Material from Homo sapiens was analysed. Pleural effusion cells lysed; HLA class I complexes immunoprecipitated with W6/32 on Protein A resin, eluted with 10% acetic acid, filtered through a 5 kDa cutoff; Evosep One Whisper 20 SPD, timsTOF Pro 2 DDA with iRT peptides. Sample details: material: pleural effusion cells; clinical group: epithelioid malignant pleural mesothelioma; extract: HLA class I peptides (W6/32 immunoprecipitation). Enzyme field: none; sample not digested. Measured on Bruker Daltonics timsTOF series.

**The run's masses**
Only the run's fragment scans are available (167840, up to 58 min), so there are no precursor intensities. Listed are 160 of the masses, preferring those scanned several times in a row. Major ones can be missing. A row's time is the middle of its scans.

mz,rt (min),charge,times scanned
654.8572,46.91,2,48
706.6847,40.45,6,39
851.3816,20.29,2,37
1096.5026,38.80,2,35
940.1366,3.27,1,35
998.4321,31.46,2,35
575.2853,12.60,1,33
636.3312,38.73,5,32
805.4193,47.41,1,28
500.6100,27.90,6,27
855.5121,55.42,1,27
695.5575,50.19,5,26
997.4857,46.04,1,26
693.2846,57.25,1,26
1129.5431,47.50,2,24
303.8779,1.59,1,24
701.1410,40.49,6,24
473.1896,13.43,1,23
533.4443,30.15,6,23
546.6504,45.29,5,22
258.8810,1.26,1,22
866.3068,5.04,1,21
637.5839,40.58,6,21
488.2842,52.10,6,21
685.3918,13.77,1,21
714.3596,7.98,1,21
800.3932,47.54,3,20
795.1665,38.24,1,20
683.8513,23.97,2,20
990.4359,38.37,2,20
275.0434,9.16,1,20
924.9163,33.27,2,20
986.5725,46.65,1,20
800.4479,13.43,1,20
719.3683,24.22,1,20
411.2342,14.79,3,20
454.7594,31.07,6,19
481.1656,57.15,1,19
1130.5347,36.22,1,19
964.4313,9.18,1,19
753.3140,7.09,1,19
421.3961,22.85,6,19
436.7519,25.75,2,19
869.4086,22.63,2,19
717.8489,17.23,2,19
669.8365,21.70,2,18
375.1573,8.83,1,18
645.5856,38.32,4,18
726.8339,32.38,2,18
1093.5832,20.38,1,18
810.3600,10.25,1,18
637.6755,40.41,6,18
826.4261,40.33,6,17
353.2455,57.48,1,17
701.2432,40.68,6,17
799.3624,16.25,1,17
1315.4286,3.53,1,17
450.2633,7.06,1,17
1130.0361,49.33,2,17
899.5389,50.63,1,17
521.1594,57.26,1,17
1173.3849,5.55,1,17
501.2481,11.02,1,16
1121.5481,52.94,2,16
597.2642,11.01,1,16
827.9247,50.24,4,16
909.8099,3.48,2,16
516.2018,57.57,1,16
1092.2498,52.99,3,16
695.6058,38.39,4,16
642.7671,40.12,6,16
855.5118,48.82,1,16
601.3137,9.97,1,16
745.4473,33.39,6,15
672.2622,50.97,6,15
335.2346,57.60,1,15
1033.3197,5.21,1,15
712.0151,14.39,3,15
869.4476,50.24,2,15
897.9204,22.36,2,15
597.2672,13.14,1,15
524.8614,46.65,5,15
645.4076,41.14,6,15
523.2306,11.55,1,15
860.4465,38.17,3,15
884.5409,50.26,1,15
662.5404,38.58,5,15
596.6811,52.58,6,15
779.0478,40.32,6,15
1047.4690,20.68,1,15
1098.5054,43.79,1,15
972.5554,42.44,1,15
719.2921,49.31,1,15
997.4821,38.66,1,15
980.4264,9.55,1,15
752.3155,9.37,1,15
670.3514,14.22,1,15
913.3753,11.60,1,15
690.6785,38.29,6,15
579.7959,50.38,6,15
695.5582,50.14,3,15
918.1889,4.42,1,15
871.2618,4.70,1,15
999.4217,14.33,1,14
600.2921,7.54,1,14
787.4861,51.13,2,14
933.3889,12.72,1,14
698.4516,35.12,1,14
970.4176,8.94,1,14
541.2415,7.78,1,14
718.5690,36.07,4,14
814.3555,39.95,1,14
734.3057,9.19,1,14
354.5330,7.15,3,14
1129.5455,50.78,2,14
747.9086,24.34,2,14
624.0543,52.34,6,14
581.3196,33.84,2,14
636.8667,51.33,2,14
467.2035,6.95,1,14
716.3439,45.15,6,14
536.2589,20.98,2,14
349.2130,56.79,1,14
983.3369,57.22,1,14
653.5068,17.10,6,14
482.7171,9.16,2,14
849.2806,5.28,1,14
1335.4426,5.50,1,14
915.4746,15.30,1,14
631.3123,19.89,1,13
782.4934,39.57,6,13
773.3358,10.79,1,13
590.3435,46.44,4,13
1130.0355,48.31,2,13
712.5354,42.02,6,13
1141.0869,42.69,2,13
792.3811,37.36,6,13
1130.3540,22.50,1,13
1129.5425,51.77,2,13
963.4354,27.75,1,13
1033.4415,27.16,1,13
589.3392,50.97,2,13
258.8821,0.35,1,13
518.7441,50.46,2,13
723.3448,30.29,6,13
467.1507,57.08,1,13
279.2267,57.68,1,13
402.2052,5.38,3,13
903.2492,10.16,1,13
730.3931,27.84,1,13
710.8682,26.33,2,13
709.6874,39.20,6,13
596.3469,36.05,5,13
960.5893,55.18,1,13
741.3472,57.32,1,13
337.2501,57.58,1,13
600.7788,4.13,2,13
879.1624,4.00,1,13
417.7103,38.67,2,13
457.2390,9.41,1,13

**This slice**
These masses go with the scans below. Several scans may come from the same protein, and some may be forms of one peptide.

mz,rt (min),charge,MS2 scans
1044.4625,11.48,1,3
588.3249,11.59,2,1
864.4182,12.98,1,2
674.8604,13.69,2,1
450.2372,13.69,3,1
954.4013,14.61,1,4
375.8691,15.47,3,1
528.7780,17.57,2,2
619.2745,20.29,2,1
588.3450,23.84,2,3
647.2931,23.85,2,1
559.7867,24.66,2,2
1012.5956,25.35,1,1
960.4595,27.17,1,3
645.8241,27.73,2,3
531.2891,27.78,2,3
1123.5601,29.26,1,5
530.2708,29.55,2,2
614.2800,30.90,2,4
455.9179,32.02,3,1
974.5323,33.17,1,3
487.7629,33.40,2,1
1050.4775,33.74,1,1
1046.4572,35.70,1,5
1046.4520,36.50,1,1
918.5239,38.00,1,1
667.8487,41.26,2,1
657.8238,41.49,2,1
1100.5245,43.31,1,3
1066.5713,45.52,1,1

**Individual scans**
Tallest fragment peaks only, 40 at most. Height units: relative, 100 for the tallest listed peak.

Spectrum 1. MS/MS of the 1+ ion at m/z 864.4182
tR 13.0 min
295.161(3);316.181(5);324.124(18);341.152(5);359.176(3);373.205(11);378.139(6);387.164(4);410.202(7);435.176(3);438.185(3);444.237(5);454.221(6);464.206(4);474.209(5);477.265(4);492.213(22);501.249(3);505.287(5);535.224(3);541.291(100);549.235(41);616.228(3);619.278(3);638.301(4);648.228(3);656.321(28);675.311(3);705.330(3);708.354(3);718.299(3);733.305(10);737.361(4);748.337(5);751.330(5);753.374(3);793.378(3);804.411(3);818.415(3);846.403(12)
Assignment: AHDPAGPSL (confident, 99%)
From: Zinc finger protein 703 (ZNF703, Q9H7S9)
Peak annotations: 316.181 y3, 324.124 b3, 373.205 y4, 410.202 int. PAGPS, 444.237 y5, 474.209 b5-H2O, 492.213 b5, 541.291 y6, 549.235 b6, 638.301 y7-H2O, 656.321 y7, 705.330 a8, 733.305 b8, 793.378 y8, 846.403 prec-H2O

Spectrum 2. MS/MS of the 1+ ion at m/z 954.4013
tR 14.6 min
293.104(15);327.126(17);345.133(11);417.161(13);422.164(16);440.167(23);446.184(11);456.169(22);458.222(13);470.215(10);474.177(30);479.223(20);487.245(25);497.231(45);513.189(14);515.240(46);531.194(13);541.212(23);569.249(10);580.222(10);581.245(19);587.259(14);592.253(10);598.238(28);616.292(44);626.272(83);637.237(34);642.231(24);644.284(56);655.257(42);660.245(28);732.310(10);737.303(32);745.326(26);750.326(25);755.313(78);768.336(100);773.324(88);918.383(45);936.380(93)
Assignment: GEIGGTEEY (confident, 99%)
From: ATP-citrate synthase (ACLY, P53396)
Peak annotations: 345.133 int. GGTE, 417.161 int. GTEE, 440.167 y3, 487.245 a6, 497.231 b6-H2O, 515.240 b6, 541.212 y4, 580.222 y5-H2O, 598.238 y5, 616.292 a7, 626.272 b7-H2O, 637.237 y6-H2O, 644.284 b7, 655.257 y6, 745.326 a8, 750.326 y7-H2O, 755.313 b8-H2O, 768.336 y7, 773.324 b8, 936.380 prec-H2O

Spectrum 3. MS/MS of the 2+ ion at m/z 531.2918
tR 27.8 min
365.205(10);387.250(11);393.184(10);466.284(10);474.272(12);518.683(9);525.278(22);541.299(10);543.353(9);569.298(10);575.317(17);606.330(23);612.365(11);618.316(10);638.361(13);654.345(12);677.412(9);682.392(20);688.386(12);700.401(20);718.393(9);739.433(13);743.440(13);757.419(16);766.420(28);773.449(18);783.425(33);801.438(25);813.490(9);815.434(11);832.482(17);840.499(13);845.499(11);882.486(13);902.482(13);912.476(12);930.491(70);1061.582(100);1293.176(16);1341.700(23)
Assignment: ETIRSITEI (fairly confident, 95%)
From: Protein CLEC16A (CLEC16A, Q2KHT3)
Peak annotations: 569.298 b5-H2O, 682.392 b6-H2O, 700.401 b6, 718.393 y6, 773.449 a7, 783.425 b7-H2O, 801.438 b7, 813.490 y7-H2O, 902.482 a8, 912.476 b8-H2O, 930.491 b8, 1061.582 prec

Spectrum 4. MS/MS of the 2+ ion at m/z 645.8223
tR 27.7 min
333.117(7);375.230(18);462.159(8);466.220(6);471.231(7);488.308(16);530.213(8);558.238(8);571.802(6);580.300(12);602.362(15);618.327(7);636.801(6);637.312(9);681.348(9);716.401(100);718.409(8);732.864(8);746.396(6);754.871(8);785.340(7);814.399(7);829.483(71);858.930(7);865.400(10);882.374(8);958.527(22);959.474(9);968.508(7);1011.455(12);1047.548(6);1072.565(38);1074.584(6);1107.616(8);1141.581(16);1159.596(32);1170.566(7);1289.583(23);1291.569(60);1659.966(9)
Assignment: MSNELNNIISR (confident, 99%)
From: ATP-citrate synthase (ACLY, P53396)
Peak annotations: 333.117 b3, 375.230 y3, 462.159 b4, 488.308 y4, 571.802 y10-NH3++, 580.300 y10++, 602.362 y5, 636.801 prec-H2O++, 637.312 prec-NH3++, 716.401 y6, 829.483 y7, 958.527 y8, 1072.565 y9, 1141.581 y10-H2O, 1159.596 y10

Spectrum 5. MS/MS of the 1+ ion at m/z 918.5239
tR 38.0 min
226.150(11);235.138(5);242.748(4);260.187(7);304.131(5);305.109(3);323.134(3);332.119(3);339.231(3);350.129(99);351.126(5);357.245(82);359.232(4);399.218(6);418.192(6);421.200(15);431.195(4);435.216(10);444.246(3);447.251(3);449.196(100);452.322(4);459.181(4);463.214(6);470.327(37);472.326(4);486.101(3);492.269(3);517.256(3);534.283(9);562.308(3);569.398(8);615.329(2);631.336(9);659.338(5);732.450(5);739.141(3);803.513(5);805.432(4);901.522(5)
Assignment: DAYVLPKL (confident, 99%)
From: Small ribosomal subunit protein eS26 (RPS26, P62854) (or a close relative)
Peak annotations: 226.150 int. PK, 260.187 y2, 339.231 y3-H2O, 350.129 b3, 351.126 b3 iso1, 357.245 y3, 421.200 a4, 431.195 b4-H2O, 447.251 int. AYVL, 449.196 b4, 452.322 y4-H2O, 470.327 y4, 569.398 y5, 631.336 a6, 659.338 b6, 732.450 y6, 803.513 y7, 901.522 prec-NH3

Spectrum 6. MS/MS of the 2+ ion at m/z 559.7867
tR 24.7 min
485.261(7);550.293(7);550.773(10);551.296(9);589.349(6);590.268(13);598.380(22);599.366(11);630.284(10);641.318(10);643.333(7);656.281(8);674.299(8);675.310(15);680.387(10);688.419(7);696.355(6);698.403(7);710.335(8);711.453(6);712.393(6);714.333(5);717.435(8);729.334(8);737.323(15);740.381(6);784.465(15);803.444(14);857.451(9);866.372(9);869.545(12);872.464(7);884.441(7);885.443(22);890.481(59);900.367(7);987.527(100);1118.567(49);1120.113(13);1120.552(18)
Assignment: MPSDVLEVTK (confident, 99%)
From: Eukaryotic initiation factor 4A-I (EIF4A1, P60842)
Peak annotations: 485.261 y9-H2O++, 589.349 y5, 641.318 int. PSDVLE, 688.419 y6, 803.444 y7, 872.464 y8-H2O, 890.481 y8, 987.527 y9, 1118.567 prec

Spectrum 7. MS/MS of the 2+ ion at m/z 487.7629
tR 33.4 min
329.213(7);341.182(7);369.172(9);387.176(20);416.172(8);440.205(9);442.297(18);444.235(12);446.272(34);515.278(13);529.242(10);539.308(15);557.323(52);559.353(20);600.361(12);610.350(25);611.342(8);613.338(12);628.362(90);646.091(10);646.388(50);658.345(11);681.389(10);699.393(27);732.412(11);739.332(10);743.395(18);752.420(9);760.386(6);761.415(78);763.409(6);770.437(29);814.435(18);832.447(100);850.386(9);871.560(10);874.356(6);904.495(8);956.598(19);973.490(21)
Assignment: AAADSIKIW (confident, 99%)
From: WD repeat-containing protein 3 (WDR3, Q9UNX4)
Peak annotations: 329.213 int. SIK, 416.172 b5, 442.297 int. SIKI, 444.235 int. DSIK, 446.272 y3, 559.353 y4, 628.362 y5-H2O, 646.388 y5, 743.395 y6-H2O, 752.420 b8-H2O, 761.415 y6, 770.437 b8, 814.435 y7-H2O, 832.447 y7

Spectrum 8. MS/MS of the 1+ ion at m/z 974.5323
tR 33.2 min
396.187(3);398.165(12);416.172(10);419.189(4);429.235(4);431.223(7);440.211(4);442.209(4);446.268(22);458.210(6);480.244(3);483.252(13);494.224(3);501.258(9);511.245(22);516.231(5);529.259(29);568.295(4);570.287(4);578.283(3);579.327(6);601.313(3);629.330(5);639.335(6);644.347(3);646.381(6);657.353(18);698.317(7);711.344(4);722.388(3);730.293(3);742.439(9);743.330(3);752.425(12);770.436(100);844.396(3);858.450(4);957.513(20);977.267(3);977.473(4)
The same neutral mass as scan 7, at another charge and at about the same time. The peaks in common include that scan's b5, b8, y3 and y5.
Assignment: AAADSIKIW (confident, 99%)
From: WD repeat-containing protein 3 (WDR3, Q9UNX4)
Peak annotations: 398.165 b5-H2O, 416.172 b5, 446.268 y3, 501.258 a6, 511.245 b6-H2O, 529.259 b6, 639.335 b7-H2O, 646.381 y5, 657.353 b7, 742.439 a8, 752.425 b8-H2O, 770.436 b8, 957.513 prec-NH3

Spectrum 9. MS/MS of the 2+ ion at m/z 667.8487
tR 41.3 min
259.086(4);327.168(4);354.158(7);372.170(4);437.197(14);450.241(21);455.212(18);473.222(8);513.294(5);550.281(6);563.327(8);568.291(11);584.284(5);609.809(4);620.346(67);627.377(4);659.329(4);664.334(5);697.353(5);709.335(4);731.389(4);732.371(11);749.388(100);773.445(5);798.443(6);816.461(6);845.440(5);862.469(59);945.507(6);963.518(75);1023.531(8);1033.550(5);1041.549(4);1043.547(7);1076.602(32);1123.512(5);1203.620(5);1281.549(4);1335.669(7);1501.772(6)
Assignment: EELTLEGIRQF (confident, 99%)
From: Eukaryotic initiation factor 4A-I (EIF4A1, P60842)
Peak annotations: 259.086 b2, 354.158 b3-H2O, 372.170 b3, 450.241 y3, 455.212 b4-H2O, 473.222 b4, 563.327 y4, 568.291 b5-H2O, 620.346 y5, 659.329 prec-NH3++, 731.389 y6-H2O, 732.371 y6-NH3, 749.388 y6, 845.440 y7-NH3, 862.469 y7, 945.507 y8-H2O, 963.518 y8, 1023.531 b9-H2O, 1041.549 b9, 1076.602 y9

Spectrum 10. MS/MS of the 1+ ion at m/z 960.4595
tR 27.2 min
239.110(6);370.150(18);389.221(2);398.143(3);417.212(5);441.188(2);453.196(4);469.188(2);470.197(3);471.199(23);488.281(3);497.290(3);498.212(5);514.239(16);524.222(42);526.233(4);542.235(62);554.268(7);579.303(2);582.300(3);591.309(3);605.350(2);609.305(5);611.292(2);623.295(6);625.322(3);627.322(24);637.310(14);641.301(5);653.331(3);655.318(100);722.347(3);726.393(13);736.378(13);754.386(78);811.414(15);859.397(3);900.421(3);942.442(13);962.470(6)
Assignment: THMTAIVGM (confident, 99%)
From: ATP-citrate synthase (ACLY, P53396)
Peak annotations: 239.110 b2, 370.150 b3, 417.212 int. MTAI, 441.188 int. HMTA, 453.196 b4-H2O, 471.199 b4, 514.239 a5, 524.222 b5-H2O, 542.235 b5, 591.309 y6, 627.322 a6, 637.310 b6-H2O, 655.318 b6, 722.347 y7, 726.393 a7, 736.378 b7-H2O, 754.386 b7, 811.414 b8, 859.397 y8, 942.442 prec-H2O

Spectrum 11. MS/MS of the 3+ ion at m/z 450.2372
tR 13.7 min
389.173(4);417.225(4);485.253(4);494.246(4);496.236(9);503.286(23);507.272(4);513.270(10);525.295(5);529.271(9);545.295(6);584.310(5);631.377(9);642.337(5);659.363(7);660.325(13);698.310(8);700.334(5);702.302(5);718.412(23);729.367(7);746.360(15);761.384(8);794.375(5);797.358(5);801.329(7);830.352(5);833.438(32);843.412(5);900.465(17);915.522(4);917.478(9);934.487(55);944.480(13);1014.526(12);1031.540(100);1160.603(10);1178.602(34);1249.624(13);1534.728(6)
Assignment: VAFPTDSKTVQR (fairly confident, 90%)
From: Suppressor of tumorigenicity 14 protein (ST14, Q9Y5Y6)
Peak annotations: 417.225 y7++, 503.286 y4, 507.272 y9-H2O++, 631.377 y5, 700.334 b7-H2O, 718.412 y6, 833.438 y7, 934.487 y8, 1014.526 y9-NH3, 1031.540 y9, 1160.603 y10-H2O, 1178.602 y10, 1249.624 y11

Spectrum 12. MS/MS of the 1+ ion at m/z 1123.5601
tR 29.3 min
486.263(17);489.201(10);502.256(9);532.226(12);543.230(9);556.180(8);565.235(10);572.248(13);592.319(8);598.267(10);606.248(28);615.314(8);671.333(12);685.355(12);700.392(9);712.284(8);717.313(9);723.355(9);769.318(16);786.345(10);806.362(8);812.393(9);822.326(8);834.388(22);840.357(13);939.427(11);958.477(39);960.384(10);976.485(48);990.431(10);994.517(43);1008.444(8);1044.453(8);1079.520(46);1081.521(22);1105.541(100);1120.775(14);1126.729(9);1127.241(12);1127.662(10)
Assignment: ETVRELTEF (confident, 98%)
From: Peroxisome proliferator-activated receptor delta (PPARD, Q03181)
Peak annotations: 486.263 b4, 598.267 b5-NH3, 615.314 b5, 812.393 b7-NH3, 958.477 b8, 976.485 y8-H2O, 994.517 y8, 1105.541 prec-H2O

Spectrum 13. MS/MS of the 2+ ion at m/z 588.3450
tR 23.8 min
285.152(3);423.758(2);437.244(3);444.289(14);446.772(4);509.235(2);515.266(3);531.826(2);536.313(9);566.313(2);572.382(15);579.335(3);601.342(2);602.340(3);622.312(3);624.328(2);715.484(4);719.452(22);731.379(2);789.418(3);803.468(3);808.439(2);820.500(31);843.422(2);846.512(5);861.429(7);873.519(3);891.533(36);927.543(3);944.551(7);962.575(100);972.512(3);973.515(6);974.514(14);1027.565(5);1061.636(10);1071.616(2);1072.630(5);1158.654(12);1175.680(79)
Assignment: NVAATFKGIVR (confident, 99%)
From: ATP-citrate synthase (ACLY, P53396)
Peak annotations: 285.152 b3, 444.289 y4, 572.382 y5, 579.335 prec-H2O++, 719.452 y6, 789.418 b8, 803.468 y7-NH3, 820.500 y7, 873.519 y8-H2O, 891.533 y8, 944.551 y9-H2O, 962.575 y9, 1061.636 y10, 1175.680 prec

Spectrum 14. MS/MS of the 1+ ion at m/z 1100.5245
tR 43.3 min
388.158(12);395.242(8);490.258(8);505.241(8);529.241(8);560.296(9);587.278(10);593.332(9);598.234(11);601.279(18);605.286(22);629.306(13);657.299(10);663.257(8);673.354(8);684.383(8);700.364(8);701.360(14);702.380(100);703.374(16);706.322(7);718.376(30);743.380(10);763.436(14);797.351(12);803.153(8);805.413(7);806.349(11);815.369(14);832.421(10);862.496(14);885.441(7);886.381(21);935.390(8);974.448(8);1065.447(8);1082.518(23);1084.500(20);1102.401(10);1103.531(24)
Assignment: TIAGFDLNSY (confident, 99%)
From: Protein-tyrosine sulfotransferase 1 (TPST1, O60507)
Peak annotations: 490.258 b5, 587.278 b6-H2O, 605.286 b6, 700.364 b7-H2O, 718.376 b7, 797.351 y7-H2O, 815.369 y7, 832.421 b8, 886.381 y8, 1082.518 prec-H2O

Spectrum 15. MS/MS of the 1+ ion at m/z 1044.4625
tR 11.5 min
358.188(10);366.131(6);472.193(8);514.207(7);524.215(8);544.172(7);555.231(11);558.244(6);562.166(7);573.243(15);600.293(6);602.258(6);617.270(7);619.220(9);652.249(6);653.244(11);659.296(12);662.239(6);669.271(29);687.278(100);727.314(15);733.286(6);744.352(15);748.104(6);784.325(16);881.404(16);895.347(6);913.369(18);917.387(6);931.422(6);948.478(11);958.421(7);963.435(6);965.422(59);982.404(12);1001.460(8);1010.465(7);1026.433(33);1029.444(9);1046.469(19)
Assignment: YHGNTNPEL (confident, 99%)
From: Nuclear pore complex protein Nup205 (NUP205, Q92621)
Peak annotations: 358.188 y3, 472.193 b4, 555.231 b5-H2O, 573.243 b5, 669.271 b6-H2O, 687.278 b6, 727.314 y7-NH3, 744.352 y7, 784.325 b7, 881.404 y8, 895.347 b8-H2O, 913.369 b8, 1026.433 prec-H2O

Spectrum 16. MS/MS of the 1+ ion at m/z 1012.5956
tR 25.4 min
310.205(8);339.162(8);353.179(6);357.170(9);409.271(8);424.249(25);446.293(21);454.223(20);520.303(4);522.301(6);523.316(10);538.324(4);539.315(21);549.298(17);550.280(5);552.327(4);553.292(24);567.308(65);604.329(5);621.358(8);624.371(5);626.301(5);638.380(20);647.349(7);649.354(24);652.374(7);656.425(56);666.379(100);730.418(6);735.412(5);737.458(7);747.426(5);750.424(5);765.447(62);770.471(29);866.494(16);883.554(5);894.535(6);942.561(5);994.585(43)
Assignment: EINPLVVTK (confident, 99%)
From: ATP-citrate synthase (ACLY, P53396)
Peak annotations: 310.205 int. PLV, 357.170 b3, 409.271 int. PLVV, 424.249 int. NPLV, 446.293 y4, 454.223 b4, 539.315 a5, 549.298 b5-H2O, 550.280 b5-NH3, 567.308 b5, 638.380 a6, 649.354 b6-NH3, 656.425 y6, 666.379 b6, 737.458 a7, 747.426 b7-H2O, 765.447 b7, 770.471 y7, 866.494 b8, 883.554 y8, 994.585 prec-H2O

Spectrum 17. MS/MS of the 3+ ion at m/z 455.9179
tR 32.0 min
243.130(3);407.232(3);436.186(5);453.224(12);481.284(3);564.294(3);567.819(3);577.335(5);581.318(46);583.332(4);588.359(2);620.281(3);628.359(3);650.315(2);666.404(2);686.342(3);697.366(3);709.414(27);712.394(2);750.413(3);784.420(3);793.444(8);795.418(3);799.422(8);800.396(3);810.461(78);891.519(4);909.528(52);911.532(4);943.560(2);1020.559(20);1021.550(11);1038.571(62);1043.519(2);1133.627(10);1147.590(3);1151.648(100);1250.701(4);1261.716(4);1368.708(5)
Assignment: DVLEVTKKFMR (confident, 99%)
From: Eukaryotic initiation factor 4A-I (EIF4A1, P60842) (or a close relative)
Peak annotations: 243.130 int. LE, 453.224 y3, 564.294 y4-NH3, 567.819 y9-NH3++, 581.318 y4, 709.414 y5, 810.461 y6, 891.519 y7-H2O, 909.528 y7, 1020.559 y8-H2O, 1021.550 y8-NH3, 1038.571 y8, 1133.627 y9-H2O, 1151.648 y9

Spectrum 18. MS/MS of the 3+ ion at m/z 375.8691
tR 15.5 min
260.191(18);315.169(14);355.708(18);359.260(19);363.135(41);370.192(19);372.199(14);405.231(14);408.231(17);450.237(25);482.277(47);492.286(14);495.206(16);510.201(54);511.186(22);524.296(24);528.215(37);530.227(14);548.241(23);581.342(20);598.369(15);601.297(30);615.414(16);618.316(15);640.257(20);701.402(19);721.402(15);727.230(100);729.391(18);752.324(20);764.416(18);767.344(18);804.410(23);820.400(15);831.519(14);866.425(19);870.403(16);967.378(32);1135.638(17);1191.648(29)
Assignment: (-17.03)-QHDFQKVKL (fairly confident, 90%)
From: Testis-expressed protein 10 (TEX10, Q9NXF1)
Peak annotations: 260.191 y2, 359.260 y3, 370.192 prec-NH3+++, 511.186 b4, 598.369 y5-NH3, 615.414 y5, 767.344 b6, 866.425 b7

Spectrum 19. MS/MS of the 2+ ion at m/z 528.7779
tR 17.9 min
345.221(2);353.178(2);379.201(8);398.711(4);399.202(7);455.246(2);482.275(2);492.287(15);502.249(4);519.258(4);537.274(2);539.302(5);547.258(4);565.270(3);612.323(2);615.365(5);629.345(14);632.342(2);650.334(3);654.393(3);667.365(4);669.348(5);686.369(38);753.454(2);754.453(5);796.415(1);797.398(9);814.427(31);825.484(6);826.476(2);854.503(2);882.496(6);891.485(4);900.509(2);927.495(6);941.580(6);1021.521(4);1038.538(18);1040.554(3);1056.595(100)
Assignment: ELQGHIGRF (confident, 99%)
From: Nuclear pore complex protein Nup205 (NUP205, Q92621)
Peak annotations: 353.178 b3-H2O, 379.201 y3, 399.202 y7-NH3++, 492.287 y4, 537.274 a5, 547.258 b5-H2O, 565.270 b5, 612.323 y5-NH3, 629.345 y5, 669.348 y6-NH3, 686.369 y6, 797.398 y7-NH3, 814.427 y7, 891.485 b8, 927.495 y8
Apparently also in the isolation window: DVARLVVER/2 at m/z 528.81, with 654.393 b6, 753.454 b7, 882.496 b8, 941.580 y8

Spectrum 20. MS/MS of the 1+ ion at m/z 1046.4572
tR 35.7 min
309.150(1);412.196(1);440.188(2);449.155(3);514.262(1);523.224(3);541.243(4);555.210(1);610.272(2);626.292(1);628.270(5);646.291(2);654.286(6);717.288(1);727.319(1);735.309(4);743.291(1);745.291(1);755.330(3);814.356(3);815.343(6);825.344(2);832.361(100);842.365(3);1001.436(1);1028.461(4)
Assignment: DVPPNMTSW (confident, 99%)
From: Anaphase-promoting complex subunit 1 (ANAPC1, Q9H1A4)
Peak annotations: 309.150 int. PPN, 440.188 int. PPNM, 541.243 int. PPNMT, 626.292 a6, 628.270 int. PPNMTS, 654.286 b6, 735.309 y6, 755.330 b7, 814.356 y7-H2O, 815.343 y7-NH3, 825.344 b8-NH3, 832.361 y7, 842.365 b8

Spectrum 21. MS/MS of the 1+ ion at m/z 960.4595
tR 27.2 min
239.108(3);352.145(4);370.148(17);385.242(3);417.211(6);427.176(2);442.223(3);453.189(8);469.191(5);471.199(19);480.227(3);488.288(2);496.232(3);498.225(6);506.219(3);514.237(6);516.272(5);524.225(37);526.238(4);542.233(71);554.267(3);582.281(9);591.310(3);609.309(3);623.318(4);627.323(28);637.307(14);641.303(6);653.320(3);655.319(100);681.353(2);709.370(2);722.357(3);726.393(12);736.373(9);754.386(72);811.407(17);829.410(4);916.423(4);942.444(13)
The same precursor as scan 10 and at about the same time. The peaks in common include scan 10's b3, b4, b5, b6, b7, b8, y6 and y7.
Assignment: THMTAIVGM (confident, 99%)
From: ATP-citrate synthase (ACLY, P53396)
Peak annotations: 239.108 b2, 370.148 b3, 385.242 int. TAIV, 417.211 int. MTAI, 453.189 b4-H2O, 471.199 b4, 514.237 a5, 524.225 b5-H2O, 542.233 b5, 591.310 y6, 627.323 a6, 637.307 b6-H2O, 655.319 b6, 722.357 y7, 726.393 a7, 736.373 b7-H2O, 754.386 b7, 811.407 b8, 942.444 prec-H2O

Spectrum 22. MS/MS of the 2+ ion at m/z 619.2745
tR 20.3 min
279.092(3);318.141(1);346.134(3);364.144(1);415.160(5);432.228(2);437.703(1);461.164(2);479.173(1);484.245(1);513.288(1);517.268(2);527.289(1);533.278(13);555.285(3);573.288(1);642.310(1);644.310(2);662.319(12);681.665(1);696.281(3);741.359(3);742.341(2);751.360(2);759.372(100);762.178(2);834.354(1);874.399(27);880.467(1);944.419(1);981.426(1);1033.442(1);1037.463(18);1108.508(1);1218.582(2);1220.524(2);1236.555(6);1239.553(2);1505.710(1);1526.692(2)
Assignment: EAYDPETRAW (confident, 99%)
From: Kelch-like protein 21 (KLHL21, Q9UJP4)
Peak annotations: 279.092 int. YD, 346.134 b3-H2O, 364.144 b3, 432.228 y3, 437.703 y7++, 461.164 b4-H2O, 479.173 b4, 484.245 int. PETR, 533.278 y4, 555.285 int. PETRA, 644.310 y5-H2O, 662.319 y5, 741.359 y6-H2O, 742.341 y6-NH3, 759.372 y6, 874.399 y7, 1033.442 b9, 1037.463 y8

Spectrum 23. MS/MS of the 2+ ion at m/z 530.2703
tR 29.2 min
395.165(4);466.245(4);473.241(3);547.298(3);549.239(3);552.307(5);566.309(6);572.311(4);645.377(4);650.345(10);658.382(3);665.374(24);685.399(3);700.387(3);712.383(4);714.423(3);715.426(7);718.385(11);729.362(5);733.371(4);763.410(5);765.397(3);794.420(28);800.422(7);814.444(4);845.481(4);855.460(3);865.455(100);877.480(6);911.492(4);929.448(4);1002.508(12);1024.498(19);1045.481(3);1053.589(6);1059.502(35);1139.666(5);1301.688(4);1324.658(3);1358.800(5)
Assignment: GHAEVRIMF (confident, 99%)
From: MMS19 nucleotide excision repair protein homolog (MMS19, Q96T76)
Peak annotations: 395.165 b4, 566.309 y4, 650.345 b6, 665.374 y5, 763.410 b7, 794.420 y6, 865.455 y7, 1002.508 y8

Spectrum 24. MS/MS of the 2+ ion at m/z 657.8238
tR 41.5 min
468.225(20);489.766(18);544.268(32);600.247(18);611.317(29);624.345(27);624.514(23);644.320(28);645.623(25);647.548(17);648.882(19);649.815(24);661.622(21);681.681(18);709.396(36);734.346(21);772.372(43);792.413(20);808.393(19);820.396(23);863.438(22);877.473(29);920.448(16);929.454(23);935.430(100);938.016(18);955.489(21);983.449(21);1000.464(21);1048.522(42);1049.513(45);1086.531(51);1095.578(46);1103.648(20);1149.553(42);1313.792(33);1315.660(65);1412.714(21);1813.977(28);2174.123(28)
Assignment: DIMQRQYLTF (confident, 99%)
From: N-acetylgalactosaminyltransferase 7 (GALNT7, Q86SF2)
Peak annotations: 468.225 b7++, 544.268 int. MQRQ, 644.320 b5, 772.372 b6, 935.430 b7, 955.489 y7, 1048.522 b8, 1049.513 b8 iso1, 1086.531 y8, 1149.553 b9

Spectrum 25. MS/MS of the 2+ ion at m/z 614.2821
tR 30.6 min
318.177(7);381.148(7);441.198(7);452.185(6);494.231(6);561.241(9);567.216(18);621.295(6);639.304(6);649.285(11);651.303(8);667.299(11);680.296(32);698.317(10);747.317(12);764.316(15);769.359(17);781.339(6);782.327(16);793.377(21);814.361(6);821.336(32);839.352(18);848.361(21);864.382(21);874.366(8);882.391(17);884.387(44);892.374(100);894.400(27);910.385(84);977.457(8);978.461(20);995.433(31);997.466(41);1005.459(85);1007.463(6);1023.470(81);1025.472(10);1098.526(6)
Assignment: ETIDAHDGALW (confident, 99%)
From: WD repeat-containing protein 3 (WDR3, Q9UNX4)
Peak annotations: 318.177 y2, 381.148 int. AHDG, 441.198 b4-H2O, 639.304 a6, 649.285 b6-H2O, 667.299 b6, 698.317 y6, 764.316 b7-H2O, 769.359 y7, 782.327 b7, 821.336 b8-H2O, 839.352 b8, 882.391 a9, 884.387 y8, 892.374 b9-H2O, 910.385 b9, 997.466 y9, 1005.459 b10-H2O, 1023.470 b10, 1098.526 y10

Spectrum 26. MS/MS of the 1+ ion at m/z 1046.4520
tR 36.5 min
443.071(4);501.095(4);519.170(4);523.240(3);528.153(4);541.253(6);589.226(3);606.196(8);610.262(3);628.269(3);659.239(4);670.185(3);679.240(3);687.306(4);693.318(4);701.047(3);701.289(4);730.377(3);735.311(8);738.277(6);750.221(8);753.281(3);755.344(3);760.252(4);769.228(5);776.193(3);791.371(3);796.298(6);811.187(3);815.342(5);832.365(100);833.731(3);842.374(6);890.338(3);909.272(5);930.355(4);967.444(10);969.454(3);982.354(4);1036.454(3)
The same precursor as scan 20. Recurring here: scan 20's b7, b8, y6 and y7.
Assignment: DVPPNMTSW (confident, 99%)
From: Anaphase-promoting complex subunit 1 (ANAPC1, Q9H1A4)
Peak annotations: 523.240 b5, 628.269 int. PPNMTS, 735.311 y6, 755.344 b7, 815.342 y7-NH3, 832.365 y7, 842.374 b8

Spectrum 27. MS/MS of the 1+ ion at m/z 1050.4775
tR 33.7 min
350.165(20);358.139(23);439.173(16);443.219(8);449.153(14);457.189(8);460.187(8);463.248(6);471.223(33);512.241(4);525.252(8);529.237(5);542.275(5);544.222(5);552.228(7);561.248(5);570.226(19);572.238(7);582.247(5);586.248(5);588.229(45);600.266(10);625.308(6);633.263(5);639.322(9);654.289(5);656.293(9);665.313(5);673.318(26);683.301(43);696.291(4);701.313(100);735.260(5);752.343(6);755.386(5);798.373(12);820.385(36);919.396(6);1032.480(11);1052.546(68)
Assignment: ETPEMLPAY (confident, 99%)
From: Anaphase-promoting complex subunit 1 (ANAPC1, Q9H1A4)
Peak annotations: 350.165 y3, 358.139 int. PEM, 457.189 b4, 463.248 y4, 471.223 int. PEML, 588.229 b5, 673.318 a6, 683.301 b6-H2O, 701.313 b6, 820.385 y7

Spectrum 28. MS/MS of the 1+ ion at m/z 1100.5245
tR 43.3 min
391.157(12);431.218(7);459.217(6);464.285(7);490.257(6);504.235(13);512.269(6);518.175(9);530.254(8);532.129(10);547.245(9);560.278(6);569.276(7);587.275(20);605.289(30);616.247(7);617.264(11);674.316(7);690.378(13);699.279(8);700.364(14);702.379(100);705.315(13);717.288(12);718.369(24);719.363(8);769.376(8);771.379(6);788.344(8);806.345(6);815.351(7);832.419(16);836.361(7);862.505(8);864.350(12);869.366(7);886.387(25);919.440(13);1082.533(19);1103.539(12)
Same precursor as scan 14 and at about the same time. The peaks in common include that scan's b5, b6, b7, b8, y7 and y8.
Assignment: TIAGFDLNSY (confident, 99%)
From: Protein-tyrosine sulfotransferase 1 (TPST1, O60507)
Peak annotations: 391.157 int. AGFD, 490.257 b5, 587.275 b6-H2O, 605.289 b6, 690.378 a7, 700.364 b7-H2O, 718.369 b7, 719.363 b7 iso1, 815.351 y7, 832.419 b8, 869.366 y8-NH3, 886.387 y8, 919.440 b9

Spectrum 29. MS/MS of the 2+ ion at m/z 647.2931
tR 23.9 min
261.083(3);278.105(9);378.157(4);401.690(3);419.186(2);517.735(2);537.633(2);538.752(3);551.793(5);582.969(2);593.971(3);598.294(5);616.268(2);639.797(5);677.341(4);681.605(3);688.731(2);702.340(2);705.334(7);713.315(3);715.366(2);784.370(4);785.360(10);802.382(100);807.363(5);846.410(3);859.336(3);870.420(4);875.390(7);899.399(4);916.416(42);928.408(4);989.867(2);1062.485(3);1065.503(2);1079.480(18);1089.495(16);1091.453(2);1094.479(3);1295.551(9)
Assignment: DVYNPTRNEW (confident, 99%)
From: Kelch-like protein 21 (KLHL21, Q9UJP4)
Peak annotations: 378.157 b3, 401.690 y6++, 598.294 int. PTRNE, 705.334 y5, 784.370 y6-H2O, 785.360 y6-NH3, 802.382 y6, 846.410 b7, 899.399 y7-NH3, 916.416 y7, 1062.485 y8-NH3, 1079.480 y8, 1089.495 b9

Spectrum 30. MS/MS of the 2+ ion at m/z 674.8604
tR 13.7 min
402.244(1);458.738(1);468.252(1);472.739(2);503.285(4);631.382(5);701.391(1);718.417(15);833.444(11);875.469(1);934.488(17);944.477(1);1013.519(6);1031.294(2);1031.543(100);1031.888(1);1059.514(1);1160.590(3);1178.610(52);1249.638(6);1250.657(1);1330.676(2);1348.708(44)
The same neutral mass as scan 11, in a different charge state and at about the same time. Shared peaks include scan 11's y5, y6, y7, y8, y9, y10 and y11.
Assignment: VAFPTDSKTVQR (confident, 99%)
From: Suppressor of tumorigenicity 14 protein (ST14, Q9Y5Y6)
Peak annotations: 402.244 y3, 631.382 y5, 701.391 y6-NH3, 718.417 y6, 833.444 y7, 934.488 y8, 1031.543 y9, 1160.590 y10-H2O, 1178.610 y10, 1249.638 y11, 1250.657 y11 iso1, 1348.708 prec

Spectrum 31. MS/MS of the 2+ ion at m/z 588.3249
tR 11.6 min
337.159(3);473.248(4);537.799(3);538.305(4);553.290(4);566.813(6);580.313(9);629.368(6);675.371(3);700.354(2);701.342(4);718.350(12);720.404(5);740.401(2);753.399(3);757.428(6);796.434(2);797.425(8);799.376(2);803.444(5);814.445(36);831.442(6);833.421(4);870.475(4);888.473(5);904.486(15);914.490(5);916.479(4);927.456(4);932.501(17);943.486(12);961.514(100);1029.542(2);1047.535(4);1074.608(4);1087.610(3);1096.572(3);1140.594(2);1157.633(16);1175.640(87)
Assignment: TIFGQRQTPK (confident, 99%)
From: Transcription factor LBX1 (LBX1, P52954)
Peak annotations: 537.799 y9++, 629.368 y5, 740.401 y6-NH3, 757.428 y6, 796.434 y7-H2O, 797.425 y7-NH3, 803.444 a7, 814.445 y7, 831.442 b7, 961.514 y8, 1029.542 b9, 1074.608 y9, 1175.640 prec

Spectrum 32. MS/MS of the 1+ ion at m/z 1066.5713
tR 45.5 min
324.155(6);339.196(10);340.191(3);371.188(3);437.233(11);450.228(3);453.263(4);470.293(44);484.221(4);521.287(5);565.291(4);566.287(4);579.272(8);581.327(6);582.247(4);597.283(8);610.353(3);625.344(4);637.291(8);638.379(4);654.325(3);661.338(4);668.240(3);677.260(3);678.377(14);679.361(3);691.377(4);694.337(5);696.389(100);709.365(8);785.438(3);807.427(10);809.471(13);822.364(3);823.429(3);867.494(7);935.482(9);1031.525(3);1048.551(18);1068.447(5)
Assignment: QEIPEPLQL (confident, 98%)
From: Nuclear pore complex protein Nup205 (NUP205, Q92621)
Peak annotations: 324.155 int. PEP, 339.196 int. PLQ, 371.188 b3, 437.233 int. IPEP, 450.228 b4-H2O, 453.263 y4-NH3, 470.293 y4, 565.291 int. PEPLQ, 579.272 b5-H2O, 581.327 y5-H2O, 597.283 b5, 678.377 y6-H2O, 679.361 y6-NH3, 694.337 b6, 696.389 y6, 807.427 b7, 809.471 y7, 935.482 b8, 1048.551 prec-H2O

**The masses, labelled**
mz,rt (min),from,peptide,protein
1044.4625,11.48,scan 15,YHGNTNPEL,NUP205
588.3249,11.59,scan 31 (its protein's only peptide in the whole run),TIFGQRQTPK,LBX1 (rests on one peptide)
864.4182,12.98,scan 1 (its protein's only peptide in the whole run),AHDPAGPSL,ZNF703 (rests on one peptide)
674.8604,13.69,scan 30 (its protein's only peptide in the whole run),VAFPTDSKTVQR,ST14 (rests on one peptide)
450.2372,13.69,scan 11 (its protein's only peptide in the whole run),VAFPTDSKTVQR,ST14 (rests on one peptide)
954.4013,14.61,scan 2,GEIGGTEEY,ACLY
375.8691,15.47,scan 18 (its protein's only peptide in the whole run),(-17.03)-QHDFQKVKL,TEX10 (rests on one peptide)
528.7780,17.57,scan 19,ELQGHIGRF,NUP205
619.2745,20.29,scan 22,EAYDPETRAW,KLHL21
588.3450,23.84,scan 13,NVAATFKGIVR,ACLY
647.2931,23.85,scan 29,DVYNPTRNEW,KLHL21
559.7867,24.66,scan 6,MPSDVLEVTK,EIF4A1
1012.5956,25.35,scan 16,EINPLVVTK,ACLY
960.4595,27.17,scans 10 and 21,THMTAIVGM,ACLY
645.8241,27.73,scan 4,MSNELNNIISR,ACLY
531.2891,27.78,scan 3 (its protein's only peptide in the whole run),ETIRSITEI,CLEC16A (rests on one peptide)
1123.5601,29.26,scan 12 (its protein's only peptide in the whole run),ETVRELTEF,PPARD (rests on one peptide)
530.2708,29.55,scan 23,GHAEVRIMF,MMS19
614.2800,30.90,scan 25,ETIDAHDGALW,WDR3
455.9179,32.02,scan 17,DVLEVTKKFMR,EIF4A1 (or a close relative)
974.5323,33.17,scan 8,AAADSIKIW,WDR3
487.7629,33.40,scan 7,AAADSIKIW,WDR3
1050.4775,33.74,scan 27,ETPEMLPAY,ANAPC1
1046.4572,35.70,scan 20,DVPPNMTSW,ANAPC1
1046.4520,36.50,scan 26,DVPPNMTSW,ANAPC1
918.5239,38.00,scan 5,DAYVLPKL,RPS26 (or a close relative)
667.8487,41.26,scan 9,EELTLEGIRQF,EIF4A1
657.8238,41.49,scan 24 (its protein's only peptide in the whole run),DIMQRQYLTF,GALNT7 (rests on one peptide)
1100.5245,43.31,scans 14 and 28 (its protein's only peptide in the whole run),TIAGFDLNSY,TPST1 (rests on one peptide)
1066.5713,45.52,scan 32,QEIPEPLQL,NUP205

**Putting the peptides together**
- Scans 2, 4, 10, 13, 16 and 21: 5 peptides of ATP-citrate synthase (ACLY, P53396). These scans cover residues 201-209, 349-359, 409-417, 666-676 and 717-725 of its 1101 residues.
- Scans 6, 9 and 17: 3 peptides of Eukaryotic initiation factor 4A-I (EIF4A1, P60842). These scans cover residues 216-229 and 239-249 of its 406 residues. 1 of the peptides could also come from a close relative.
- Scans 7, 8 and 25: 2 peptides of WD repeat-containing protein 3 (WDR3, Q9UNX4). These scans cover residues 433-441 and 490-500 of its 943 residues.
- Scans 15, 19 and 32: 3 peptides of Nuclear pore complex protein Nup205 (NUP205, Q92621). These scans cover residues 904-912, 1193-1201 and 1703-1711 of its 2012 residues.
- Scans 20, 26 and 27: 2 peptides of Anaphase-promoting complex subunit 1 (ANAPC1, Q9H1A4). These scans cover residues 1126-1134 and 1782-1790 of its 1944 residues.
- Scans 22 and 29: 2 peptides of Kelch-like protein 21 (KLHL21, Q9UJP4). These scans cover residues 483-492 and 531-540 of its 597 residues.